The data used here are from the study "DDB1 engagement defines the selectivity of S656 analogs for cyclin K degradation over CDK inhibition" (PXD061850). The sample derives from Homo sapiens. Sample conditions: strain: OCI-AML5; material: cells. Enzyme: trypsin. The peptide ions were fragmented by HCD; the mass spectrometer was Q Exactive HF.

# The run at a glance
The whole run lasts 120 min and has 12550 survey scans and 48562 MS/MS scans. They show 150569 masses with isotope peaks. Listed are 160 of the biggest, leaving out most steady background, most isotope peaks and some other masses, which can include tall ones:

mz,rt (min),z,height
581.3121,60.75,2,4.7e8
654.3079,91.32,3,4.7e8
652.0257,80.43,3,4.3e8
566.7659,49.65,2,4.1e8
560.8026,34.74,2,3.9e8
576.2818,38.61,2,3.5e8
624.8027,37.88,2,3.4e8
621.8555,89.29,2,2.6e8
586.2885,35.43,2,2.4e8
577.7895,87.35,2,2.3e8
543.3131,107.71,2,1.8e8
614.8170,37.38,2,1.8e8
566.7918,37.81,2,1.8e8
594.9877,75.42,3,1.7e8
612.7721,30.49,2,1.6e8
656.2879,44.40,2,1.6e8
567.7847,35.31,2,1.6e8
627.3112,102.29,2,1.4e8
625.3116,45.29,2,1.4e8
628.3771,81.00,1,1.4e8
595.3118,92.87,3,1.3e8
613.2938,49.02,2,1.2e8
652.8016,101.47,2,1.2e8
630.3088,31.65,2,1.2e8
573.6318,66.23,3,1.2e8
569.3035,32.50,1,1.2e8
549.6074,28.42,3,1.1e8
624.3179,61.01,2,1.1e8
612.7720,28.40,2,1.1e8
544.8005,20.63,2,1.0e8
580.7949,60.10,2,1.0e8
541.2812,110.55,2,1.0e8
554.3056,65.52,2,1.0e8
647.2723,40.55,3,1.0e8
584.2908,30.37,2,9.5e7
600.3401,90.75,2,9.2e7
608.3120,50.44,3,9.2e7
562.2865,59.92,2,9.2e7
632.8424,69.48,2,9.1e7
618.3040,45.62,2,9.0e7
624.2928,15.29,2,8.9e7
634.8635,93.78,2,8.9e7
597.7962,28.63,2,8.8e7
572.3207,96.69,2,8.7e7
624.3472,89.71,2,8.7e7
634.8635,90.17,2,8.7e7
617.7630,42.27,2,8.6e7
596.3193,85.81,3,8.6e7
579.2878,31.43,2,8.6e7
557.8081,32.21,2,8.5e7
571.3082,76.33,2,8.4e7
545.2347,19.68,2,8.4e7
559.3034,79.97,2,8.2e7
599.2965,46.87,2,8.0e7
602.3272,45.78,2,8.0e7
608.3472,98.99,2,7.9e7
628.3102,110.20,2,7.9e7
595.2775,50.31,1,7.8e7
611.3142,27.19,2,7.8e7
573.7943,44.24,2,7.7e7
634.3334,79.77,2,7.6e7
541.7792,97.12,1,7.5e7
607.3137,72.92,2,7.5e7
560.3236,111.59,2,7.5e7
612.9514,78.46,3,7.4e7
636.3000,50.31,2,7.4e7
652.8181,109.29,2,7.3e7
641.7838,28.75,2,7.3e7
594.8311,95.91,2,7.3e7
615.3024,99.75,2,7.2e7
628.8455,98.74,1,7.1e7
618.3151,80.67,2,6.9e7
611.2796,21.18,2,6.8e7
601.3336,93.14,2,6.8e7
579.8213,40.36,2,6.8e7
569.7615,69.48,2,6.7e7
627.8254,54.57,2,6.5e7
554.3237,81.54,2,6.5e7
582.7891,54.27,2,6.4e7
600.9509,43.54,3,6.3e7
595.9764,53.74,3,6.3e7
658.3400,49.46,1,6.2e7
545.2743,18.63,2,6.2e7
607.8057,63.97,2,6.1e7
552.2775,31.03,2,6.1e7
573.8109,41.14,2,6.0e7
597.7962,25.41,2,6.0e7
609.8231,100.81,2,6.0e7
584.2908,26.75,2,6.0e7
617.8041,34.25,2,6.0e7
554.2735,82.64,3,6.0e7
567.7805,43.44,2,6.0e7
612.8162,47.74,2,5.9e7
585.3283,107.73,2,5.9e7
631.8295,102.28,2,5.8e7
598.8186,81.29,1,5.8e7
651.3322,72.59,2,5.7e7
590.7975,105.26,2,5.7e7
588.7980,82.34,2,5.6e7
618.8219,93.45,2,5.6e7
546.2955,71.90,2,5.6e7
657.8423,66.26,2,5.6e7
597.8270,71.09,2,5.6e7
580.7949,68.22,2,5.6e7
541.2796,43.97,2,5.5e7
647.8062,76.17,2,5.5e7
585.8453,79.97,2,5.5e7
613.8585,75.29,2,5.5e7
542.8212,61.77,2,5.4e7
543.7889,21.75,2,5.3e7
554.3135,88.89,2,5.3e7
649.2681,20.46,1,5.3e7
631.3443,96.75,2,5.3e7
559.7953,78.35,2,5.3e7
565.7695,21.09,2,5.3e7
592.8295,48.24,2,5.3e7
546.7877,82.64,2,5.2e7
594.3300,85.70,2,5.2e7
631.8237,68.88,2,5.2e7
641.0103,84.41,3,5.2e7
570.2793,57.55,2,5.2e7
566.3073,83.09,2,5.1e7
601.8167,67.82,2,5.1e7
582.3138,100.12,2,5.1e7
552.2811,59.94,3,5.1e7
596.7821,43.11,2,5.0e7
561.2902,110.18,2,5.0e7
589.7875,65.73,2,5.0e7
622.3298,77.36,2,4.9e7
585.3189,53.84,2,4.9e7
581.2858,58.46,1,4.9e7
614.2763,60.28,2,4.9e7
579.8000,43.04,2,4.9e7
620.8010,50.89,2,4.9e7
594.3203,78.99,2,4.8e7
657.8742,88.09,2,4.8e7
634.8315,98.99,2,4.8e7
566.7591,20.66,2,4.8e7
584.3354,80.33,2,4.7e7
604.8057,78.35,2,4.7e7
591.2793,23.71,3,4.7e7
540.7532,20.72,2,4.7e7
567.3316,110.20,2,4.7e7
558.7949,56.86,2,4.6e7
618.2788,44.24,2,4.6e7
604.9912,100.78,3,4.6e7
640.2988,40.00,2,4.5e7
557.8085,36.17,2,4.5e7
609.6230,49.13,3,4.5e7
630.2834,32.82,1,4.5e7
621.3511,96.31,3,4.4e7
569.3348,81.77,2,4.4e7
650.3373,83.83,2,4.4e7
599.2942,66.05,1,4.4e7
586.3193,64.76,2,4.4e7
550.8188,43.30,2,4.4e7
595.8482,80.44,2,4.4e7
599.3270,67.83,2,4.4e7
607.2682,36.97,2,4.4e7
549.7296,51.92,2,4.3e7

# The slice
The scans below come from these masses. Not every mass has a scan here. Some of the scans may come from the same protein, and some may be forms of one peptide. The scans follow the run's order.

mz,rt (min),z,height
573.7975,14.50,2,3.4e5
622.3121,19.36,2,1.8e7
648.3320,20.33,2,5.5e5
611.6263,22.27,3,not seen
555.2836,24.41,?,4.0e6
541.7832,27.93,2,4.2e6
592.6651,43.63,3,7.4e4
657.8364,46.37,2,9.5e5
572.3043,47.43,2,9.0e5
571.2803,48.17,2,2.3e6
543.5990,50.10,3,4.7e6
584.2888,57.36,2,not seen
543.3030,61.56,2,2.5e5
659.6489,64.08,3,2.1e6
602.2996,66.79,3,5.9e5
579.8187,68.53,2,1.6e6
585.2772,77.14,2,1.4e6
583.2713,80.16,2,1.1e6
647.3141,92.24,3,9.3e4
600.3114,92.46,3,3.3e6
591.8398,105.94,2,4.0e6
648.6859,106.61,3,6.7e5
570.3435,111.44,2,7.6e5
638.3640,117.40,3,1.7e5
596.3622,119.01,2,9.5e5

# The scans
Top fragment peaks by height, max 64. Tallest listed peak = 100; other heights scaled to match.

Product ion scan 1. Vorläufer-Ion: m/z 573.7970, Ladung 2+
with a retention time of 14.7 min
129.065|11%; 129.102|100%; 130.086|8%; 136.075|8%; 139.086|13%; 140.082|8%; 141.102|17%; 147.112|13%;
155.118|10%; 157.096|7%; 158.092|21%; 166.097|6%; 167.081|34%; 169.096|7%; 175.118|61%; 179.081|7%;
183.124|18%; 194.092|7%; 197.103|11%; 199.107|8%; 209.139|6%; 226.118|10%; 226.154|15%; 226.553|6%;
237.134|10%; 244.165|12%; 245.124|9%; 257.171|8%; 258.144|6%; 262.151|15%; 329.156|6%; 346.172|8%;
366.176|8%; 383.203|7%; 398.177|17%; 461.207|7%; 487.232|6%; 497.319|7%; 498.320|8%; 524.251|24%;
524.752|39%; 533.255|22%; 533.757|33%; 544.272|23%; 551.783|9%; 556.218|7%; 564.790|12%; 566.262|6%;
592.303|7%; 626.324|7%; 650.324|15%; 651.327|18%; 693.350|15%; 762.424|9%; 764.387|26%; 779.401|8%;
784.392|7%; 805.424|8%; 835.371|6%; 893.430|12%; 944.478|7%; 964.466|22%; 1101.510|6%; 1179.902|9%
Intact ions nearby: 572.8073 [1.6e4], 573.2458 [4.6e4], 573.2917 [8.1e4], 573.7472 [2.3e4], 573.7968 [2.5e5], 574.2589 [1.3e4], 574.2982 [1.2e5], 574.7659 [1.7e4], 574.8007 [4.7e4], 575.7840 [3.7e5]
Fragment annotation:
  175.118 y1 +R
  262.151 y2 +S
  592.303 y6
  693.350 y7 +T
  764.387 y8 +A
  893.430 y9 +E
  964.466 y10 +A
  183.124 b1 +[Delta:H(2)C(2)]-R
  383.203 b3 +AE
  626.324 b6 +ATA
  784.392 b8 +AS
  158.092 y1-17
  245.124 y2-17
  346.172 y3-17
  237.134 b2-17
  366.176 b3-17
  564.790 prec-18^2
Sequence: [Delta:H(2)C(2)]-RAEATAASTSR [0.90]
Source protein: Synaptosomal-associated protein 29 (SNAP29, O95721)

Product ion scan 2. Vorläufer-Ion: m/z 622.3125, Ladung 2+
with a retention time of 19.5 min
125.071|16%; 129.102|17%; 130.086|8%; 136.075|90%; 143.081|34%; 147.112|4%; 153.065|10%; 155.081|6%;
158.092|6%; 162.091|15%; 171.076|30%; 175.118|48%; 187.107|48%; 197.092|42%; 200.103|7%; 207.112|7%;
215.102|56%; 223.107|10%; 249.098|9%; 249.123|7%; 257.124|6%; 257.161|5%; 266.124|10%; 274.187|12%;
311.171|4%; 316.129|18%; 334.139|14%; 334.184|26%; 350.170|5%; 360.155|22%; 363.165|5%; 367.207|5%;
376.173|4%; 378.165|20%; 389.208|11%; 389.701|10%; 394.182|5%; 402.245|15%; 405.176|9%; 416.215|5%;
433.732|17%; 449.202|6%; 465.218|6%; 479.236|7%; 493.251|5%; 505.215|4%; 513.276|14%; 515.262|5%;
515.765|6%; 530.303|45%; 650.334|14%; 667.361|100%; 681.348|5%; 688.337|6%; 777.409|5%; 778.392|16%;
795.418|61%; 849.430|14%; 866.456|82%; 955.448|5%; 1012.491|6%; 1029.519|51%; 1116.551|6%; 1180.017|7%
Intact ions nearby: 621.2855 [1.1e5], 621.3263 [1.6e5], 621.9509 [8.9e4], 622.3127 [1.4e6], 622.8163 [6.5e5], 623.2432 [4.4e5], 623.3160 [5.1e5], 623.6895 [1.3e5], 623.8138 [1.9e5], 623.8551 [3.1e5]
Fragment annotation:
  175.118 y1 +R
  274.187 y2 +V
  402.245 y3 +Q
  530.303 y4 +Q
  667.361 y5 +H
  334.184 y5^2
  795.418 y6 +Q
  866.456 y7 +A
  433.732 y7^2
  1029.519 y8 +Y
  515.262 y8^2
  1116.551 y9 +S
  215.102 b2 +[Delta:H(2)C(2)]-TS
  378.165 b3 +Y
  449.202 b4 +A
  158.092 y1-17
  257.161 y2-17
  513.276 y4-17
  650.334 y5-17
  778.392 y6-17
  389.701 y6-17^2
  849.430 y7-17
  1012.491 y8-17
  197.092 b2-18
  360.155 b3-18
  187.107 a2
  350.170 a3
  200.103 internal AQ
  257.124 internal QQ
  266.124 internal QH
  363.165 internal YAQ
  394.182 internal QHQ
  465.218 internal AQHQ
  493.251 internal HQQV
  136.075 imm(Y)
  515.765 y8^2+i
Sequence: [Delta:H(2)C(2)]-TSYAQHQQVR [0.90]
Source protein: Small ribosomal subunit protein eS1 (RPS3A, P61247)

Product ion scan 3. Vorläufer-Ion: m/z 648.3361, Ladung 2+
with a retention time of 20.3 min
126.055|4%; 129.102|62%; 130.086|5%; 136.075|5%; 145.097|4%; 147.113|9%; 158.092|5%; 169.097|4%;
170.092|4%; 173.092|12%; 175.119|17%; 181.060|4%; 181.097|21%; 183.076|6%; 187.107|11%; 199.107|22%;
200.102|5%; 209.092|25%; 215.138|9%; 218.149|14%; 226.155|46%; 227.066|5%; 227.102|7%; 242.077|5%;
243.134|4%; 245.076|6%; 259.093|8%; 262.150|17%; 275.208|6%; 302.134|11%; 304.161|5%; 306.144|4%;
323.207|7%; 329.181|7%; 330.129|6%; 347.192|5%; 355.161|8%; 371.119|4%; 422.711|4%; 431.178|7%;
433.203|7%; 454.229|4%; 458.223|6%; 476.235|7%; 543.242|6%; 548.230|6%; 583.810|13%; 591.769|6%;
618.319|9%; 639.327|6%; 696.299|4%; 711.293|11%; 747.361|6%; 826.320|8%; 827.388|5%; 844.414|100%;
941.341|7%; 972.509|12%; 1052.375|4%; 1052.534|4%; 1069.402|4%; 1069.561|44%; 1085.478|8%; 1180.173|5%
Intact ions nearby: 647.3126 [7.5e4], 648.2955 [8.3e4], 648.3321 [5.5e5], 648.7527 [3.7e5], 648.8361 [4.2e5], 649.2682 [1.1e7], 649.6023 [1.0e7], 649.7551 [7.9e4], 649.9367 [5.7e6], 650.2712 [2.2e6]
Fragment annotation:
  175.119 y1 +R
  262.150 y2 +S
  618.319 y5 +QVE
  747.361 y6 +E
  844.414 y7 +P
  422.711 y7^2
  972.509 y8 +K
  1069.561 y9 +P
  583.810 y10^2 +P
  227.102 b2 +EP
  158.092 y1-17
  827.388 y7-17
  1052.534 y9-17
  209.092 b2-18
  306.144 b3-18
  199.107 a2
  639.327 prec-18^2
  226.155 internal PK
  323.207 internal PPK
  355.161 internal PEQ
  454.229 internal PEQV
Sequence: EPPKPEQVESR [0.99]
Source protein: Perilipin-3 (PLIN3, O60664)

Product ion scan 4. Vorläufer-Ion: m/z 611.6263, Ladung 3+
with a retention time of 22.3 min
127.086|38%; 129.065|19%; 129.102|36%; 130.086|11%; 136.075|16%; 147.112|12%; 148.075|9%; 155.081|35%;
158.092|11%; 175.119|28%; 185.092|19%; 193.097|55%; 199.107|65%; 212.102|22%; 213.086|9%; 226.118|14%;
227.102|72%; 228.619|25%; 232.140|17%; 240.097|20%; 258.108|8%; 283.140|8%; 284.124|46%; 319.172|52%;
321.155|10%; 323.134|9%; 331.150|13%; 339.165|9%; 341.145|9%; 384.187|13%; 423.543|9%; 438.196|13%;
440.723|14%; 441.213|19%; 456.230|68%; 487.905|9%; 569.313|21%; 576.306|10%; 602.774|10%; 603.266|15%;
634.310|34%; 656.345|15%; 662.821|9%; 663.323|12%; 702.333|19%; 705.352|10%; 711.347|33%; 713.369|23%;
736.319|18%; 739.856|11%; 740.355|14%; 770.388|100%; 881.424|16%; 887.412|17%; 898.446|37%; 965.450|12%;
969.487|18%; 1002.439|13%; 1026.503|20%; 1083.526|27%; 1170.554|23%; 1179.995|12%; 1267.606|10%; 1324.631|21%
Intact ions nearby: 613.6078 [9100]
Fragment annotation:
  175.119 y1 +R
  232.140 y2 +G
  319.172 y3 +S
  456.230 y4 +H
  228.619 y4^2
  569.313 y5 +I
  656.345 y6 +S
  713.369 y7 +G
  770.388 y8 +G
  898.446 y9 +Q
  969.487 y10 +A
  1026.503 y11 +G
  1083.526 y12 +G
  1170.554 y13 +S
  1267.606 y14 +P
  634.310 y14^2
  1324.631 y15 +G
  662.821 y15^2
  711.347 y16^2 +P
  739.856 y17^2 +G
  129.065 b2 +GA
  226.118 b3 +P
  158.092 y1-17
  881.424 y9-17
  440.723 y9-18^2
  441.213 y9-17^2
  127.086 internal GP-28
  155.081 internal GP
  185.092 internal PS
  199.107 internal PE-28
  212.102 internal GPG
  227.102 internal PE
  284.124 internal PEG
  339.165 internal PGPS
  341.145 internal EGPG
  438.196 internal PEGPG
  663.323 y15^2+i
  740.355 y17^2+i
Sequence: GAPEGPGPSGGAQGGSIHSGR [0.99]
Source protein: Sulfiredoxin-1 (SRXN1, Q9BYN0)

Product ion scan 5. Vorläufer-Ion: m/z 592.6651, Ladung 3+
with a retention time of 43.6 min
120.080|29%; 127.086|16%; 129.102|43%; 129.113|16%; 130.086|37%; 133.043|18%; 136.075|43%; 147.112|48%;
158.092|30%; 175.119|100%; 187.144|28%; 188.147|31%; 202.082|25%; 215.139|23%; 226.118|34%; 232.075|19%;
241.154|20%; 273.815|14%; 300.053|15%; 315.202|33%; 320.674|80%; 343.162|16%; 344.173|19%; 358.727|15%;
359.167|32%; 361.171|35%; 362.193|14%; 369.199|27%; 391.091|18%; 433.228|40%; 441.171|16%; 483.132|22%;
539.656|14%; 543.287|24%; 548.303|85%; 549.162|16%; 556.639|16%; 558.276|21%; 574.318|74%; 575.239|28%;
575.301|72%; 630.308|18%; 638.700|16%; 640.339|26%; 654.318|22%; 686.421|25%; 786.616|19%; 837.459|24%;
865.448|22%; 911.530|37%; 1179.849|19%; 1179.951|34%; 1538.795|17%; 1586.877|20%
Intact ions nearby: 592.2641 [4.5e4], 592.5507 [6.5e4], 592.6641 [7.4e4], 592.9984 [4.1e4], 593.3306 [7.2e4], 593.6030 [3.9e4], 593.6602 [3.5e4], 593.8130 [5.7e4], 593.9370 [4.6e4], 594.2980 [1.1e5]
Fragment annotation:
  147.112 y1 +K
  686.421 y7
  911.530 y9 +PQ
  543.287 b4
  640.339 b5 +P
  320.674 b5^2
  369.199 b6^2 +P
  865.448 b7 +Q
  433.228 b7^2
  129.102 y1-18
  130.086 y1-17
  129.113 a1
  837.459 a7
Sequence: RKEEPPQPQLANGALK [0.90]
Source protein: GEL complex subunit OPTI (RAB5IF, Q9BUV8)

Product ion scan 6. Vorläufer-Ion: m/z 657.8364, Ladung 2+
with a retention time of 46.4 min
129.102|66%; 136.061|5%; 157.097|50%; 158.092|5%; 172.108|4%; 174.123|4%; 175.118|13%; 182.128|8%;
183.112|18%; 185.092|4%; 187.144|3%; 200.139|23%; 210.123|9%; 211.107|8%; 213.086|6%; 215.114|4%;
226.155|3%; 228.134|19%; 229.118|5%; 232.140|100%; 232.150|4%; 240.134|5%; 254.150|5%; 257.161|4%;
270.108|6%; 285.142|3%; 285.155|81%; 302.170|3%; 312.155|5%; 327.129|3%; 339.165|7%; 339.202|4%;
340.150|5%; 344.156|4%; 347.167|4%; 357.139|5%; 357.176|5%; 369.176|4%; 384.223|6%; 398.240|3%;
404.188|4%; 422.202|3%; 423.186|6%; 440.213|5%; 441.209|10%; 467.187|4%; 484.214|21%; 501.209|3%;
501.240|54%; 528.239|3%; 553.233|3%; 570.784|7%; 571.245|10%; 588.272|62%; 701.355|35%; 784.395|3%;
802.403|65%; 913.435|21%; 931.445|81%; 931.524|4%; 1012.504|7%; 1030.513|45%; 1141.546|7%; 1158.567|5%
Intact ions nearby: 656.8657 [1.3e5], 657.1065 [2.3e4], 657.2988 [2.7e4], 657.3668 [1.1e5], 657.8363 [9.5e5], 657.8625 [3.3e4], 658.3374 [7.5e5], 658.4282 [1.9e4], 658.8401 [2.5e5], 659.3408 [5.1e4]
Fragment annotation:
  175.118 y1 +R
  232.140 y2 +G
  347.167 y3 +D
  404.188 y4 +G
  501.240 y5 +P
  588.272 y6 +S
  701.355 y7 +I
  802.403 y8 +T
  931.445 y9 +E
  1030.513 y10 +V
  1158.567 y11 +Q
  157.097 b2 +GV
  285.155 b3 +Q
  384.223 b4 +V
  158.092 y1-17
  215.114 y2-17
  484.214 y5-17
  571.245 y6-17
  784.395 y8-18
  913.435 y9-18
  1012.504 y10-18
  1141.546 y11-17
  570.784 y11-18^2
  129.102 a2
  257.161 a3
  185.092 internal SP
  200.139 internal VQ-28
  211.107 internal VE-18
  228.134 internal VQ
  229.118 internal VE
  270.108 internal PGD
  302.170 internal TIS
  327.129 internal PGDG
  339.165 internal QVE-18
  357.139 internal SPGD
  357.176 internal QVE
Sequence: GVQVETISPGDGR [0.99]
Source protein: Peptidyl-prolyl cis-trans isomerase FKBP1A (FKBP1A, P62942)

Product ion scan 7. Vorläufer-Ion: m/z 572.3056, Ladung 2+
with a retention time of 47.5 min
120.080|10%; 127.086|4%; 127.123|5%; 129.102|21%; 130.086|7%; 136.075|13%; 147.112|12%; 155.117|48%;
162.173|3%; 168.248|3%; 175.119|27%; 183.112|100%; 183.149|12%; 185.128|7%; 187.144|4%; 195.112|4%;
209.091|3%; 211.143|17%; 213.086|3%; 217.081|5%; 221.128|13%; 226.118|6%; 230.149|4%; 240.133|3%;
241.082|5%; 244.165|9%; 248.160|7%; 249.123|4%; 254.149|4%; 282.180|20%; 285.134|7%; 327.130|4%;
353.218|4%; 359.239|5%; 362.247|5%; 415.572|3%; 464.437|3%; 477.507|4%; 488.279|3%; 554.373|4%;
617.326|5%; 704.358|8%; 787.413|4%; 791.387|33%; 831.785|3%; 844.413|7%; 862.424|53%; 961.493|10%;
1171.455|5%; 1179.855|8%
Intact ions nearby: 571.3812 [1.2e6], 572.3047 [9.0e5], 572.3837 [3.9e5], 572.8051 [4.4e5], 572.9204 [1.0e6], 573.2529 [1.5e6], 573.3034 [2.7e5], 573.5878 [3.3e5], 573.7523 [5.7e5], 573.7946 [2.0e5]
Fragment annotation:
  175.119 y1 +R
  359.239 y3 +LA
  488.279 y4 +E
  617.326 y5 +E
  704.358 y6 +S
  791.387 y7 +S
  862.424 y8 +A
  961.493 y9 +V
  183.112 b2 +[Delta:H(2)C(2)]-VG
  282.180 b3 +V
  353.218 b4 +A
  844.413 y8-18
  155.117 a2
  185.128 internal LA
  217.081 internal SE
Sequence: [Delta:H(2)C(2)]-VGVASSEELAR [0.85]
Source protein: Synaptosomal-associated protein 29 (SNAP29, O95721)

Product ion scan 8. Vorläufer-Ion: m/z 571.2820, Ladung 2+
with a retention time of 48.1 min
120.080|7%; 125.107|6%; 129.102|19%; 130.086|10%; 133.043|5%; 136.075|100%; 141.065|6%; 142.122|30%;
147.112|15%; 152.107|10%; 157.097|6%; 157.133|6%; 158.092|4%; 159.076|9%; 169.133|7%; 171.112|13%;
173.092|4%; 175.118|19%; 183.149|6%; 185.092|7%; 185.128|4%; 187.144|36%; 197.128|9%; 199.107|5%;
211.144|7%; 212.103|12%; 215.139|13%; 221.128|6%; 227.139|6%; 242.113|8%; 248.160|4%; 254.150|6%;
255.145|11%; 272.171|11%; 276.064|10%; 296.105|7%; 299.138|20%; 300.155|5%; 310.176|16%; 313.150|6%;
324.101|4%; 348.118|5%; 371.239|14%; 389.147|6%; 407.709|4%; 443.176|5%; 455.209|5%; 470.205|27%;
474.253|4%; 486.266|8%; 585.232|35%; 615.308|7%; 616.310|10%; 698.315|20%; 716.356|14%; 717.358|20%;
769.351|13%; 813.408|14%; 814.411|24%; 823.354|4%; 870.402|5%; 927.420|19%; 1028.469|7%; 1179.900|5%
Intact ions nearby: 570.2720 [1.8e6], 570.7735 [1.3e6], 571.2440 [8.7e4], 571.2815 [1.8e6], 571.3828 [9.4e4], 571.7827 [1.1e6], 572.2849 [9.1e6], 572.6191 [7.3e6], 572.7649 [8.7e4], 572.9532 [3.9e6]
Fragment annotation:
  147.112 y1 +K
  310.176 y2 +Y
  470.205 y3 +C[Carbamidomethyl]
  585.232 y4 +D
  698.315 y5 +I
  769.351 y6 +A
  870.402 y7 +T
  927.420 y8 +G
  1028.469 y9 +T
  215.139 b2 +LT
  129.102 y1-18
  130.086 y1-17
  455.209 y8-18^2
  197.128 b2-18
  254.150 b3-18
  187.144 a2
  141.065 internal TG-18
  157.133 internal AI-28
  159.076 internal TG
  173.092 internal TA
  185.128 internal AI
  276.064 internal DC[Carbamidomethyl]
  296.105 internal C[Carbamidomethyl]Y-28
  300.155 internal AID
  324.101 internal C[Carbamidomethyl]Y
  389.147 internal IDC[Carbamidomethyl]
  133.043 imm(C(cam))
  136.075 imm(Y)
Sequence: LTGTAIDC[Carbamidomethyl]YK [0.99]
Source protein: Pre-mRNA-splicing factor 38A (PRPF38A, Q8NAV1)
Another precursor seems to contribute: YYPTEDVPR (2+), giving y1 175.118, y2 272.171, y3 371.239, y4 486.266, y5 615.308, y6 716.356, y7 813.408

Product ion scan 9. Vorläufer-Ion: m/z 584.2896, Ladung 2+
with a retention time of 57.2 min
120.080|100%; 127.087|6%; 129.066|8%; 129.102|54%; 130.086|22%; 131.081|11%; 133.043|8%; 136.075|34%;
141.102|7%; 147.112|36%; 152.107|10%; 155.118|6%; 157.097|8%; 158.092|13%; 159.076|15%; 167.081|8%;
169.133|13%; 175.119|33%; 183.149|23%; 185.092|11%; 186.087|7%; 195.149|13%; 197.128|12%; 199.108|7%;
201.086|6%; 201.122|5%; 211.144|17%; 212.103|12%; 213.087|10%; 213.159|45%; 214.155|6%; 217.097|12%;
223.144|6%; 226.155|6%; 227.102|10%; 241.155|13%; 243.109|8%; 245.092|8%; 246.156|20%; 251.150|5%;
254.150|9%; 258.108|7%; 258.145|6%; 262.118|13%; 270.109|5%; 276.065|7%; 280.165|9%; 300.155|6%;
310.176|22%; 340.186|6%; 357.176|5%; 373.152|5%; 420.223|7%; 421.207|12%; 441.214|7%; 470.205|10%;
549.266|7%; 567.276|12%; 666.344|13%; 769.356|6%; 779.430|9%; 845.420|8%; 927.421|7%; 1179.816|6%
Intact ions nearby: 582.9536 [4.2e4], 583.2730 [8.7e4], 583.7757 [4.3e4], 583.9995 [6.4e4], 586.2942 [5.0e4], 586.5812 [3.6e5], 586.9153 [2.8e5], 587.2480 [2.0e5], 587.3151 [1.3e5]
Against scan 8, the neutral mass is about 26.02 Da heavier. Recurring here: scan 8's y1, y2, y3, y6 and y8. Moved by the same mass: scan 8's b2 to 241.155.
Fragment annotation:
  147.112 y1 +K
  310.176 y2 +Y
  470.205 y3 +C[Carbamidomethyl]
  769.356 y6 +AID
  927.421 y8 +GT
  241.155 b2 +[Delta:H(2)C(2)]-LT
  129.102 y1-18
  130.086 y1-17
  223.144 b2-18
  280.165 b3-18
  213.159 a2
  300.155 internal AID
  133.043 imm(C(cam))
  136.075 imm(Y)
Sequence: [Delta:H(2)C(2)]-LTGTAIDC[Carbamidomethyl]YK [0.85]
Source protein: Pre-mRNA-splicing factor 38A (PRPF38A, Q8NAV1)

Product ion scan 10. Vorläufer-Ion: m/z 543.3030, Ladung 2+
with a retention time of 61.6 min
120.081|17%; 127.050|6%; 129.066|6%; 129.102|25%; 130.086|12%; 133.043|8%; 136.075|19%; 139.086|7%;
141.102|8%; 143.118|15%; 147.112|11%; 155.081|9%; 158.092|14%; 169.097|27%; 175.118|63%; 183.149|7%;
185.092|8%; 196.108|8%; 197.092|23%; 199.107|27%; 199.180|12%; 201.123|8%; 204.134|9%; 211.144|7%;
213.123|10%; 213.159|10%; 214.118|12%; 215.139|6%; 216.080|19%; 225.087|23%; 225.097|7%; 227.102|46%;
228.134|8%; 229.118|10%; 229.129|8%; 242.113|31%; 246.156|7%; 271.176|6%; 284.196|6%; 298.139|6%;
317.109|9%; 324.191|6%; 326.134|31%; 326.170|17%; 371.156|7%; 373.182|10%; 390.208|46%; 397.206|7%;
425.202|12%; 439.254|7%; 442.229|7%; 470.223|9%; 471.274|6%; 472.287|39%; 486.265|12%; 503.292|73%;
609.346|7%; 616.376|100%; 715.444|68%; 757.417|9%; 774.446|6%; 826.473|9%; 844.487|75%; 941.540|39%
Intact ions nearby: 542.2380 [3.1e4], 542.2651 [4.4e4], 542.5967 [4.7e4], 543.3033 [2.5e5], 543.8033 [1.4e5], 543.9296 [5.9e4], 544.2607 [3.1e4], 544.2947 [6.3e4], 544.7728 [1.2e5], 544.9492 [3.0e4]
Fragment annotation:
  175.118 y1 +R
  246.156 y2 +A
  390.208 y4 +GS
  503.292 y5 +L
  616.376 y6 +L
  715.444 y7 +V
  844.487 y8 +E
  941.540 y9 +P
  471.274 y9^2
  242.113 b2 +[Carbamidomethyl]-SP
  371.156 b3 +E
  470.223 b4 +V
  158.092 y1-17
  229.129 y2-17
  373.182 y4-17
  486.265 y5-17
  826.473 y8-18
  214.118 a2
  442.229 a4
  199.107 internal PE-28
  201.123 internal EV-28
  213.159 internal VL
  227.102 internal PE
  229.118 internal EV
  284.196 internal LLG
  326.170 internal PEV
  439.254 internal PEVL
Sequence: [Carbamidomethyl]-SPEVLLGSAR [0.85]
Source protein: Cyclin-dependent kinase 1 (CDK1, P06493)

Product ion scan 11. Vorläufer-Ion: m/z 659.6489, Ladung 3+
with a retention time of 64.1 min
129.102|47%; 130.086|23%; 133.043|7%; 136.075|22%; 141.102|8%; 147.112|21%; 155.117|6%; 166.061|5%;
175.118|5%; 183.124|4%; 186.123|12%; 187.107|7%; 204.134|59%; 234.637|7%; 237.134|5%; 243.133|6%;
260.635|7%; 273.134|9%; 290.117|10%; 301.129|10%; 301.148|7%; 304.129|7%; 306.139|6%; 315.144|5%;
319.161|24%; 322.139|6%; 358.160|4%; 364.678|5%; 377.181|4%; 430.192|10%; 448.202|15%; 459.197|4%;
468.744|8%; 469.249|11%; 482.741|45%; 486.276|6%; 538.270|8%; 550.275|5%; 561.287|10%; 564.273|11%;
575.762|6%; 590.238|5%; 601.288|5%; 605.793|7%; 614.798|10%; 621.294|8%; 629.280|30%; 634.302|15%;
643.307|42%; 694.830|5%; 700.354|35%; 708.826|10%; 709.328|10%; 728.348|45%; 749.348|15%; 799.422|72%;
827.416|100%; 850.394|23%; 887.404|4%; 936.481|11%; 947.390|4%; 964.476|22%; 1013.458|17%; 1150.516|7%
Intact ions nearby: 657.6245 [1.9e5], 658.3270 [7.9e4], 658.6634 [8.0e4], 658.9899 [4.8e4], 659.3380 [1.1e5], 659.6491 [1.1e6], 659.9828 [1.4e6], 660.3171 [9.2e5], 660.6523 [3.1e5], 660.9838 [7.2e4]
Fragment annotation:
  147.112 y1 +K
  204.134 y2 +G
  319.161 y3 +D
  448.202 y4 +E
  561.287 y5 +L
  749.348 y7 +GM
  850.394 y8 +T
  1013.458 y9 +Y
  1150.516 y10 +H
  575.762 y10^2
  183.124 b1 +[Delta:H(2)C(2)]-R
  469.249 b4 +GQT
  629.280 b5 +C[Carbamidomethyl]
  315.144 b5^2
  728.348 b6 +V
  364.678 b6^2
  827.416 b7 +V
  964.476 b8 +H
  482.741 b8^2
  564.273 b9^2 +Y
  614.798 b10^2 +T
  643.307 b11^2 +G
  708.826 b12^2 +M
  887.404 b15^2 +LED
  129.102 y1-18
  130.086 y1-17
  186.123 y2-18
  187.107 y2-17
  301.148 y3-18
  430.192 y4-18
  306.139 b5-18^2
  605.793 b10-18^2
  634.302 b11-18^2
  601.288 a5
  700.354 a6
  799.422 a7
  936.481 a8
  237.134 internal VH
  243.133 internal LE
  273.134 internal HY-28
  290.117 internal TGM
  301.129 internal HY
  304.129 internal YTG-18
  322.139 internal YTG
  358.160 internal LED
  459.197 internal HYTG
  133.043 imm(C(cam))
  136.075 imm(Y)
  709.328 b12^2+i
Sequence: [Delta:H(2)C(2)]-RGQTC[Carbamidomethyl]VVHYTGMLEDGK [0.65]
Source protein: Peptidyl-prolyl cis-trans isomerase FKBP1A (FKBP1A, P62942), if the peptide is right

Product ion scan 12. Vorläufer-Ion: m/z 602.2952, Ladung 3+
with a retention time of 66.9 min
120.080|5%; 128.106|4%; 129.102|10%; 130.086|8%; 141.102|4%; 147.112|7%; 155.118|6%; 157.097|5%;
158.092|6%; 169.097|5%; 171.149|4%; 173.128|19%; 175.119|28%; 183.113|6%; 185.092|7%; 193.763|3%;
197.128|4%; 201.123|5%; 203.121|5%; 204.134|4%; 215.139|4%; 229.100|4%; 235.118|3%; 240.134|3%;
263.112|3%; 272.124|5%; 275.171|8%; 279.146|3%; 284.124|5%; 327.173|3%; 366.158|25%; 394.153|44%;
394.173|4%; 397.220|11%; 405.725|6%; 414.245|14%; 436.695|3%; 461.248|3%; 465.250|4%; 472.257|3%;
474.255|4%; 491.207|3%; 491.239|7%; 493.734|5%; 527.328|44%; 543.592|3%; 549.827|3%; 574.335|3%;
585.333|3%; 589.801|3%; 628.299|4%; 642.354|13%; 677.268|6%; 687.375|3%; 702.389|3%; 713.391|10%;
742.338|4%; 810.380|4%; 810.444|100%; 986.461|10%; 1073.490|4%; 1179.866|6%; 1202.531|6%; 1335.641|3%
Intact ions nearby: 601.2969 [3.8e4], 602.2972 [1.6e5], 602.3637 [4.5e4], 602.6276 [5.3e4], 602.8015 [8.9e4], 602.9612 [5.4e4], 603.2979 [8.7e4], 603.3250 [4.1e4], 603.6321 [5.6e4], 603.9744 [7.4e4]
Fragment annotation:
  175.119 y1 +R
  491.239 y4 +GC[Carbamidomethyl]V
  628.299 y5 +H
  742.338 y6 +N
  986.461 y8 +PF
  493.734 y8^2
  1073.490 y9 +S
  1202.531 y10 +E
  201.123 b2 +VT
  158.092 y1-17
  436.695 y7-17^2
  183.113 b2-18
  173.128 a2
  120.080 imm(F)
Sequence: VTTTSIESPFNHGC[Carbamidomethyl]VR [0.99]
Source protein: Palmitoyltransferase ZDHHC17 (ZDHHC17, Q8IUH5)

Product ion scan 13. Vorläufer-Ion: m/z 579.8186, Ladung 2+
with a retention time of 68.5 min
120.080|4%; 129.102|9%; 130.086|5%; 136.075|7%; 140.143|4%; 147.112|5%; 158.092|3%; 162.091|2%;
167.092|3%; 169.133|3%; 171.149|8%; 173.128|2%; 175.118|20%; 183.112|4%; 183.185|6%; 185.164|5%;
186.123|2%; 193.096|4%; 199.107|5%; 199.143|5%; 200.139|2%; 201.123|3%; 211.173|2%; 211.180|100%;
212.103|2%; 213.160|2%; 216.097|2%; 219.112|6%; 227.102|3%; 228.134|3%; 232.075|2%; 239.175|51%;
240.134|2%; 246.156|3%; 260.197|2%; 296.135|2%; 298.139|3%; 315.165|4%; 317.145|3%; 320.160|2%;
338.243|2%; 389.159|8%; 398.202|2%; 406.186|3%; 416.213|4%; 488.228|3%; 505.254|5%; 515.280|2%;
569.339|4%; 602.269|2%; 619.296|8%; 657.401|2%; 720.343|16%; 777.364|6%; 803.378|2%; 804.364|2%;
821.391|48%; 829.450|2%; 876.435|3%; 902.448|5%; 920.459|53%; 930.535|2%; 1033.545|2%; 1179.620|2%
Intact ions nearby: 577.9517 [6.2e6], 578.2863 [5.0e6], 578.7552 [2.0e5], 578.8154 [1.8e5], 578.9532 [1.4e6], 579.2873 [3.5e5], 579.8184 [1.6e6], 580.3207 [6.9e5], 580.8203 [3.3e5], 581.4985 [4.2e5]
Fragment annotation:
  175.118 y1 +R
  246.156 y2 +A
  406.186 y3 +C[Carbamidomethyl]
  505.254 y4 +V
  619.296 y5 +N
  720.343 y6 +T
  821.391 y7 +T
  920.459 y8 +V
  1033.545 y9 +L
  239.175 b2 +[Delta:H(2)C(2)]-VL
  338.243 b3 +V
  158.092 y1-17
  389.159 y3-17
  488.228 y4-17
  602.269 y5-17
  803.378 y7-18
  804.364 y7-17
  902.448 y8-18
  211.180 a2
  173.128 internal VT-28
  183.112 internal VT-18
  185.164 internal LV-28
  201.123 internal VT
  213.160 internal LV
  216.097 internal TN
  232.075 internal C[Carbamidomethyl]A
  315.165 internal TNV
  317.145 internal TTN
  416.213 internal VTTN
Sequence: [Delta:H(2)C(2)]-VLVTTNVC[Carbamidomethyl]AR [0.85]
Source protein: ATP-dependent RNA helicase DDX19A (DDX19A, Q9NUU7) (or a close relative)

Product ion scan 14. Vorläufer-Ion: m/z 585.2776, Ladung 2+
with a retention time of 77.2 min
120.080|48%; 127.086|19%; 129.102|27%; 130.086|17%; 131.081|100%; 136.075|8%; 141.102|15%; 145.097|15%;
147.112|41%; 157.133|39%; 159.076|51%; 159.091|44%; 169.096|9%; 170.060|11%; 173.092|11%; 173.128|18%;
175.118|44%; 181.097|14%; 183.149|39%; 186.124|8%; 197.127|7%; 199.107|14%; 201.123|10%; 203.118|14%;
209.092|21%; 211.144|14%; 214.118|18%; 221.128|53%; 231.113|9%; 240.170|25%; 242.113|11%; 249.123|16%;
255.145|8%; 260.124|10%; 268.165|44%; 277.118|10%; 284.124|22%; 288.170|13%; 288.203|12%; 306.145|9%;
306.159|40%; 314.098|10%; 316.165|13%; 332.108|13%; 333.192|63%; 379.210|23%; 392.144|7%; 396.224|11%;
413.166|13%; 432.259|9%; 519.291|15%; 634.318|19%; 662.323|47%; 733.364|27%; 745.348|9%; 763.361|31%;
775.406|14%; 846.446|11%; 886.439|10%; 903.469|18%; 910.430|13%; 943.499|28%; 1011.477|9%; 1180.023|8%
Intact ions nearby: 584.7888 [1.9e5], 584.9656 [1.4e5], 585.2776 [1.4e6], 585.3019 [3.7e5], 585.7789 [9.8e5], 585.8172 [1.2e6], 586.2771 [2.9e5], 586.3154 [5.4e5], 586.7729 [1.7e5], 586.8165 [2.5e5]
Fragment annotation:
  147.112 y1 +K
  333.192 y2 +W
  432.259 y3 +V
  519.291 y4 +S
  634.318 y5 +D
  763.361 y6 +E
  910.430 y7 +F
  1011.477 y8 +T
  159.076 b2 +SA
  260.124 b3 +T
  129.102 y1-18
  130.086 y1-17
  316.165 y2-17
  745.348 y6-18
  242.113 b3-18
  131.081 a2
  314.098 internal EDS-18
  332.108 internal EDS
  392.144 internal FED
  120.080 imm(F)
  159.091 imm(W)
Sequence: SATFEDSVWK [0.99]
Source protein: ATP-dependent RNA helicase DDX19A (DDX19A, Q9NUU7) (or a close relative)

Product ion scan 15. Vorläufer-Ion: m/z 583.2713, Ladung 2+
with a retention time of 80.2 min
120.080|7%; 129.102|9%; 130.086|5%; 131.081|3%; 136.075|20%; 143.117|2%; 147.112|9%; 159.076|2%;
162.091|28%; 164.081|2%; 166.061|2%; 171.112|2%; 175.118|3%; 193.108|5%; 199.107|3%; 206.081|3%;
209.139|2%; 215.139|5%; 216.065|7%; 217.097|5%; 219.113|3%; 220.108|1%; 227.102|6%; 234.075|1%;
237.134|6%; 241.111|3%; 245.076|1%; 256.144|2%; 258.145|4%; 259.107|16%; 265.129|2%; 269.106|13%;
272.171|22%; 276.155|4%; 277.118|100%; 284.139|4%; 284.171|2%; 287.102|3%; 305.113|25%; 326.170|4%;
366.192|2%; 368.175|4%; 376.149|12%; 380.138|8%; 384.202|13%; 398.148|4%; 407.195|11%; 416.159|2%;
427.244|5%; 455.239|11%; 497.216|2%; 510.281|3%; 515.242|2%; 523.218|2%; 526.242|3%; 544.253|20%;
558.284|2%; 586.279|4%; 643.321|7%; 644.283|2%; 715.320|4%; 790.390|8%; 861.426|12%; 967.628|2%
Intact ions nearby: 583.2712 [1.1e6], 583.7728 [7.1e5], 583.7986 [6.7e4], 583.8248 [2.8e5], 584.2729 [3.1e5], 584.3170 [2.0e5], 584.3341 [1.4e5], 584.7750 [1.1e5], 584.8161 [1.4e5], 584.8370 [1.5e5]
Fragment annotation:
  147.112 y1 +K
  276.155 y2 +E
  407.195 y3 +M
  544.253 y4 +H
  643.321 y5 +V
  790.390 y6 +F
  861.426 y7 +A
  305.113 b2 +[Delta:H(2)C(2)]-DY
  376.149 b3 +A
  523.218 b4 +F
  129.102 y1-18
  130.086 y1-17
  258.145 y2-18
  526.242 y4-18
  287.102 b2-18
  277.118 a2
  209.139 internal VH-28
  219.113 internal AF
  237.134 internal VH
  241.111 internal HM-28
  269.106 internal HM
  368.175 internal VHM
  380.138 internal HME-18
  384.202 internal FVH
  398.148 internal HME
  455.239 internal AFVH
  497.216 internal VHME
  515.242 internal FVHM
  120.080 imm(F)
  136.075 imm(Y)
Sequence: [Delta:H(2)C(2)]-DYAFVHMEK [0.85]
Source protein: RNA-binding protein 14 (RBM14, Q96PK6)

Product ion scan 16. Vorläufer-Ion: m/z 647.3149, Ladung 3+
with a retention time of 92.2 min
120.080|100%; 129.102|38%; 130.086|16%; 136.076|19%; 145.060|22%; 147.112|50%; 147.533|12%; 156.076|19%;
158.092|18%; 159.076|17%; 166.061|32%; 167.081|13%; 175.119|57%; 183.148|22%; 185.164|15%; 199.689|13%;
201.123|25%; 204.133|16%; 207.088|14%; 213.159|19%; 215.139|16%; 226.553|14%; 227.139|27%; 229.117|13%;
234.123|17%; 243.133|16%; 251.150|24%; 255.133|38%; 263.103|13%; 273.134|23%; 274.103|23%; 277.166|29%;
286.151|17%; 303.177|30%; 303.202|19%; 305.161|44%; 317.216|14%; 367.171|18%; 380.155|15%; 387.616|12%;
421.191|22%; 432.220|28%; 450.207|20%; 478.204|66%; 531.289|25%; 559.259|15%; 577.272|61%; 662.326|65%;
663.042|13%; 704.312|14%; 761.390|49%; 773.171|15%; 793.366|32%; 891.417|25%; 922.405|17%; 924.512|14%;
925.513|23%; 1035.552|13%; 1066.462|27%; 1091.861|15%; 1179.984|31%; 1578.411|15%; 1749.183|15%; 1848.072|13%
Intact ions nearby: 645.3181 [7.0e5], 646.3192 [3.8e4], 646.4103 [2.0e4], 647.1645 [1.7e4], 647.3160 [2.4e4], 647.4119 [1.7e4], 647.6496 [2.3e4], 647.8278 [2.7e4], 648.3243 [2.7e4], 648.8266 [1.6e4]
Fragment annotation:
  175.119 y1 +R
  303.177 y2 +Q
  432.220 y3 +E
  531.289 y4 +V
  662.326 y5 +M
  793.366 y6 +M
  922.405 y7 +E
  1066.462 y9 +SG
  478.204 b4
  577.272 b5 +V
  761.390 b7 +AL
  158.092 y1-17
  286.151 y2-17
  559.259 b5-18
  450.207 a4
  274.103 internal SGE
Sequence: [Delta:H(2)C(2)]-EGHQVALLSGEMMVEQR [0.90]
Source protein: ATP-dependent RNA helicase DDX19A (DDX19A, Q9NUU7) (or a close relative)

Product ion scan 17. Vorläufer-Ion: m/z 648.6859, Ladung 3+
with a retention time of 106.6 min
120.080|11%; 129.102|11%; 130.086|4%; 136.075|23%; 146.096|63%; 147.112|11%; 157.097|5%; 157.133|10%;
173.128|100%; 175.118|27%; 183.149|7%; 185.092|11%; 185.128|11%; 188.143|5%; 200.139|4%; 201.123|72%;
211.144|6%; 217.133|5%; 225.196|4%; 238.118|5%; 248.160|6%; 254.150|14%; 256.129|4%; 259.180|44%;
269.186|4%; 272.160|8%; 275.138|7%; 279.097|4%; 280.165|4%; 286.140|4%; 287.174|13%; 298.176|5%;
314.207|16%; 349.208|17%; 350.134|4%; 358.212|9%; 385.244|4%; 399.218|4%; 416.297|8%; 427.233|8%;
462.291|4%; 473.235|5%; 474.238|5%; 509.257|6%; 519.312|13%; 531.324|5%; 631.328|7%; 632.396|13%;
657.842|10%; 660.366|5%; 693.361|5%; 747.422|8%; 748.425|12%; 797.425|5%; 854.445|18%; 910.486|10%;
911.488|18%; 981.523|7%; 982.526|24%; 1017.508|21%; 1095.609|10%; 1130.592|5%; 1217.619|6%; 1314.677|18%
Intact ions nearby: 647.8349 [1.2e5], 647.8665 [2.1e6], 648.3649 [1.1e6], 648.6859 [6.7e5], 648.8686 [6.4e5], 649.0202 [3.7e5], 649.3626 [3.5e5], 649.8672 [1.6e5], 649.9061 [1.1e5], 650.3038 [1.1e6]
Fragment annotation:
  175.118 y1 +R
  1130.592 y10
  1217.619 y11 +S
  157.097 b2 +GV
  911.488 b9
  129.102 a2
  120.080 imm(F)
Sequence: GVQVETISPGDGRTFPKR [0.55]
Source protein: Peptidyl-prolyl cis-trans isomerase FKBP1A (FKBP1A, P62942), if the peptide is right
Another precursor seems to contribute: SLLAYDLGLTTK (2+), giving y1 147.112, b2 201.123, y2 248.160, b3 314.207, y3 349.208, b4 385.244, y4 462.291, y5 519.312, y6 632.396, y7 747.422, y8 910.486, y9 981.523

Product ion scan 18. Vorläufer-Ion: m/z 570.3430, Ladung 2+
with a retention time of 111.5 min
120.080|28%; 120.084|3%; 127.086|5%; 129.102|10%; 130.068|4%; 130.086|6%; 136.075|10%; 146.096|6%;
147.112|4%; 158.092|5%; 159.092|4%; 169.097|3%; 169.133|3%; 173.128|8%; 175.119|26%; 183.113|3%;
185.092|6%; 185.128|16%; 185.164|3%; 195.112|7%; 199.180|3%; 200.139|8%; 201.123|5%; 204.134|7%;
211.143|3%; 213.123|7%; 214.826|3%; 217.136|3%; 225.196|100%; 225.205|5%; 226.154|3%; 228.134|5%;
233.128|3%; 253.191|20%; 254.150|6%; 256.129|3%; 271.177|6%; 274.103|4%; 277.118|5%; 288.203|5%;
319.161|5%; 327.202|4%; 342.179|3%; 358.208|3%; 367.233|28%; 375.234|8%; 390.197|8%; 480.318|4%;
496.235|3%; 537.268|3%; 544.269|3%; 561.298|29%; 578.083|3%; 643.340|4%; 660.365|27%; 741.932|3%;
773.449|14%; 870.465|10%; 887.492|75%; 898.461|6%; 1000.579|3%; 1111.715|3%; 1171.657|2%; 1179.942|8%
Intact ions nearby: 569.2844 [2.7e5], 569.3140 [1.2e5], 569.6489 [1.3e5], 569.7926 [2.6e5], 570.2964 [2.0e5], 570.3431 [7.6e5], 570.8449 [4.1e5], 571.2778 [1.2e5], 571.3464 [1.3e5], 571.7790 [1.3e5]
Fragment annotation:
  175.119 y1 +R
  288.203 y2 +L
  375.234 y3 +S
  561.298 y5 +GE
  660.365 y6 +V
  773.449 y7 +L
  887.492 y8 +N
  1000.579 y9 +I
  253.191 b2 +[Delta:H(2)C(2)]-LI
  367.233 b3 +N
  480.318 b4 +L
  158.092 y1-17
  271.177 y2-17
  358.208 y3-17
  544.269 y5-17
  643.340 y6-17
  870.465 y8-17
  225.196 a2
  173.128 internal SL-28
  183.113 internal SL-18
  200.139 internal IN-28
  201.123 internal SL
  228.134 internal IN
  274.103 internal GES
  327.202 internal NLV
Sequence: [Delta:H(2)C(2)]-LINLVGESLR [0.85]
Source protein: Large proline-rich protein BAG6 (BAG6, P46379)

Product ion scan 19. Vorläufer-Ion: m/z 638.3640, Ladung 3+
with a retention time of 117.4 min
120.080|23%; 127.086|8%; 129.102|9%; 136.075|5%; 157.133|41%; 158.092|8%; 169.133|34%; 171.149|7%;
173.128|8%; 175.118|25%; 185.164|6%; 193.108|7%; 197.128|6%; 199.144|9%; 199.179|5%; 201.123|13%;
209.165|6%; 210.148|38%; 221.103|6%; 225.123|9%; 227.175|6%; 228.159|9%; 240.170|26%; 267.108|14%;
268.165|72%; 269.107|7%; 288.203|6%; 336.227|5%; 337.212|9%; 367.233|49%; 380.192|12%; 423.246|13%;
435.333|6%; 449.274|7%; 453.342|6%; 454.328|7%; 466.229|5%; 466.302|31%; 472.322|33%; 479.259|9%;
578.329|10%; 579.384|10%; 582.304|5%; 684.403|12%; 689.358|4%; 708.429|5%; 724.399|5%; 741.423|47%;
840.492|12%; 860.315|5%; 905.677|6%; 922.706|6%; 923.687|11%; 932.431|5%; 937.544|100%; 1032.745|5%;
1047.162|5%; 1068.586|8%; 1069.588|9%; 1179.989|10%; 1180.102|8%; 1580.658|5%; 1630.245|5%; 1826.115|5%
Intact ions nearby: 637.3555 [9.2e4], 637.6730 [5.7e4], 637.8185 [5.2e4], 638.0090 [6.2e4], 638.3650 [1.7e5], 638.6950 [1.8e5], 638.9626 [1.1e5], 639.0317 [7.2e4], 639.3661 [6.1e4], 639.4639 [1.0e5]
Fragment annotation:
  175.118 y1 +R
  288.203 y2 +L
  472.322 y4 +AI
  684.403 y6 +PD
  741.423 y7 +G
  840.492 y8 +V
  937.544 y9 +P
  1068.586 y10 +M
  268.165 b2 +[Delta:H(2)C(2)]-LQ
  367.233 b3 +V
  466.302 b4 +V
  579.384 b5 +L
  708.429 b6 +E
  423.246 b7^2 +H
  158.092 y1-17
  449.274 b4-17
  240.170 a2
  169.133 internal PV-28
  171.149 internal VV-28
  197.128 internal PV
  199.144 internal VV
  199.179 internal IL-28
  227.175 internal IL
  267.108 internal EH
  269.107 internal HM
  380.192 internal LEH
  466.229 internal PVGPD
  479.259 internal VLEH
  1069.588 y10+i
Sequence: [Delta:H(2)C(2)]-LQVVLEHMPVGPDAILR [0.90]
Source protein: Large proline-rich protein BAG6 (BAG6, P46379)

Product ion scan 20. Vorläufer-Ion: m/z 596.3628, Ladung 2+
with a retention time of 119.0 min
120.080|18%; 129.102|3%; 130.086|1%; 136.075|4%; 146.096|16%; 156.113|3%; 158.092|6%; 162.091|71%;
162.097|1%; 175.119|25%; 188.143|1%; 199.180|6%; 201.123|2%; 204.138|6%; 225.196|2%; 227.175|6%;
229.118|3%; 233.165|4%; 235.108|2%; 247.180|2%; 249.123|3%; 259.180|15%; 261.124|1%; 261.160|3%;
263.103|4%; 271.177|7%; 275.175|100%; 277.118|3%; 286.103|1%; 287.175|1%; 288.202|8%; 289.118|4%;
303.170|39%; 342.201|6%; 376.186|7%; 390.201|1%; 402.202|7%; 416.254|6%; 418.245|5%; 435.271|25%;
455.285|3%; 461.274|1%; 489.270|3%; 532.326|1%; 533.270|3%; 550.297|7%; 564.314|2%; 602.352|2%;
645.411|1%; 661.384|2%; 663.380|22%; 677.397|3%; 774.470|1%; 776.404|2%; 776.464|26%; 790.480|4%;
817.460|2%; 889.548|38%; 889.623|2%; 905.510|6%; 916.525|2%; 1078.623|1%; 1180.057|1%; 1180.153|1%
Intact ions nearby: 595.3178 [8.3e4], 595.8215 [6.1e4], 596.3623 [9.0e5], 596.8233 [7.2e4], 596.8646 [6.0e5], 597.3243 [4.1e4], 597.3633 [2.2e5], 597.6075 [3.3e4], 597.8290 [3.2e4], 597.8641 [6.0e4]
Fragment annotation:
  175.119 y1 +R
  288.202 y2 +L
  435.271 y3 +F
  550.297 y4 +D
  663.380 y5 +L
  776.464 y6 +I
  889.548 y7 +L
  303.170 b2 +[Delta:H(2)C(2)]-LY
  416.254 b3 +L
  158.092 y1-17
  271.177 y2-17
  418.245 y3-17
  533.270 y4-17
  275.175 a2
  199.180 internal LI-28
  201.123 internal LD-28
  227.175 internal LI
  229.118 internal LD
  233.165 internal FL-28
  235.108 internal DF-28
  261.160 internal FL
  263.103 internal DF
  342.201 internal ILD
  376.186 internal LDF
  455.285 internal LILD
  489.270 internal ILDF
  120.080 imm(F)
  136.075 imm(Y)
Sequence: [Delta:H(2)C(2)]-LYLILDFLR [0.70]
Source protein: Ribosomal protein S6 kinase alpha-1 (RPS6KA1, Q15418) (or a close relative), if the peptide is right

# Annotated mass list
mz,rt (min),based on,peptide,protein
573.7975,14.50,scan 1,[Delta:H(2)C(2)]-RAEATAASTSR,SNAP29
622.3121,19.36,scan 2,[Delta:H(2)C(2)]-TSYAQHQQVR,RPS3A
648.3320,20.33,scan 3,EPPKPEQVESR,PLIN3
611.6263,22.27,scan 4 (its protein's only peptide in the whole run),GAPEGPGPSGGAQGGSIHSGR,SRXN1 (rests on one peptide)
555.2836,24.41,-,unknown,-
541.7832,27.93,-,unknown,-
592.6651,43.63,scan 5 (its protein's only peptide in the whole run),RKEEPPQPQLANGALK,RAB5IF (rests on one peptide)
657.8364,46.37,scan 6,GVQVETISPGDGR,FKBP1A
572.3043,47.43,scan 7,[Delta:H(2)C(2)]-VGVASSEELAR,SNAP29
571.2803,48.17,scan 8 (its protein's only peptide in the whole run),LTGTAIDC[Carbamidomethyl]YK,PRPF38A (rests on one peptide)
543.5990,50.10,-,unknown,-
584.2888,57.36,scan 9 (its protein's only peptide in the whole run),[Delta:H(2)C(2)]-LTGTAIDC[Carbamidomethyl]YK,PRPF38A (rests on one peptide)
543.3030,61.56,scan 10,[Carbamidomethyl]-SPEVLLGSAR,CDK1
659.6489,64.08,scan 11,[Delta:H(2)C(2)]-RGQTC[Carbamidomethyl]VVHYTGMLEDGK (uncertain),"FKBP1A, if the peptide is right"
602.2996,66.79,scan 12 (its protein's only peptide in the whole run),VTTTSIESPFNHGC[Carbamidomethyl]VR,ZDHHC17 (rests on one peptide)
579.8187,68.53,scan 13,[Delta:H(2)C(2)]-VLVTTNVC[Carbamidomethyl]AR,DDX19A (or a close relative)
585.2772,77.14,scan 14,SATFEDSVWK,DDX19A (or a close relative)
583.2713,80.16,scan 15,[Delta:H(2)C(2)]-DYAFVHMEK,RBM14
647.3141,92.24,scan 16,[Delta:H(2)C(2)]-EGHQVALLSGEMMVEQR,DDX19A (or a close relative)
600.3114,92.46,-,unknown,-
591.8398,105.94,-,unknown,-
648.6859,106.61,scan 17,GVQVETISPGDGRTFPKR (uncertain),"FKBP1A, if the peptide is right"
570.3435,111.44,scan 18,[Delta:H(2)C(2)]-LINLVGESLR,BAG6
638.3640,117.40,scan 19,[Delta:H(2)C(2)]-LQVVLEHMPVGPDAILR,BAG6
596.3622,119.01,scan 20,[Delta:H(2)C(2)]-LYLILDFLR (uncertain),"RPS6KA1 (or a close relative), if the peptide is right"

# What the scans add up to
- Scans 1 and 7: 2 peptides of Synaptosomal-associated protein 29 (SNAP29, O95721). These scans cover residues 52-62 and 73-83 of its 258 residues.
- Scans 13, 14 and 16: 3 peptides of ATP-dependent RNA helicase DDX19A (DDX19A, Q9NUU7). These scans cover residues 273-282, 355-371 and 385-394 of its 478 residues. Each could also come from a close relative.
- Scans 18 and 19: 2 peptides of Large proline-rich protein BAG6 (BAG6, P46379). These scans cover residues 322-331 and 922-938 of its 1132 residues.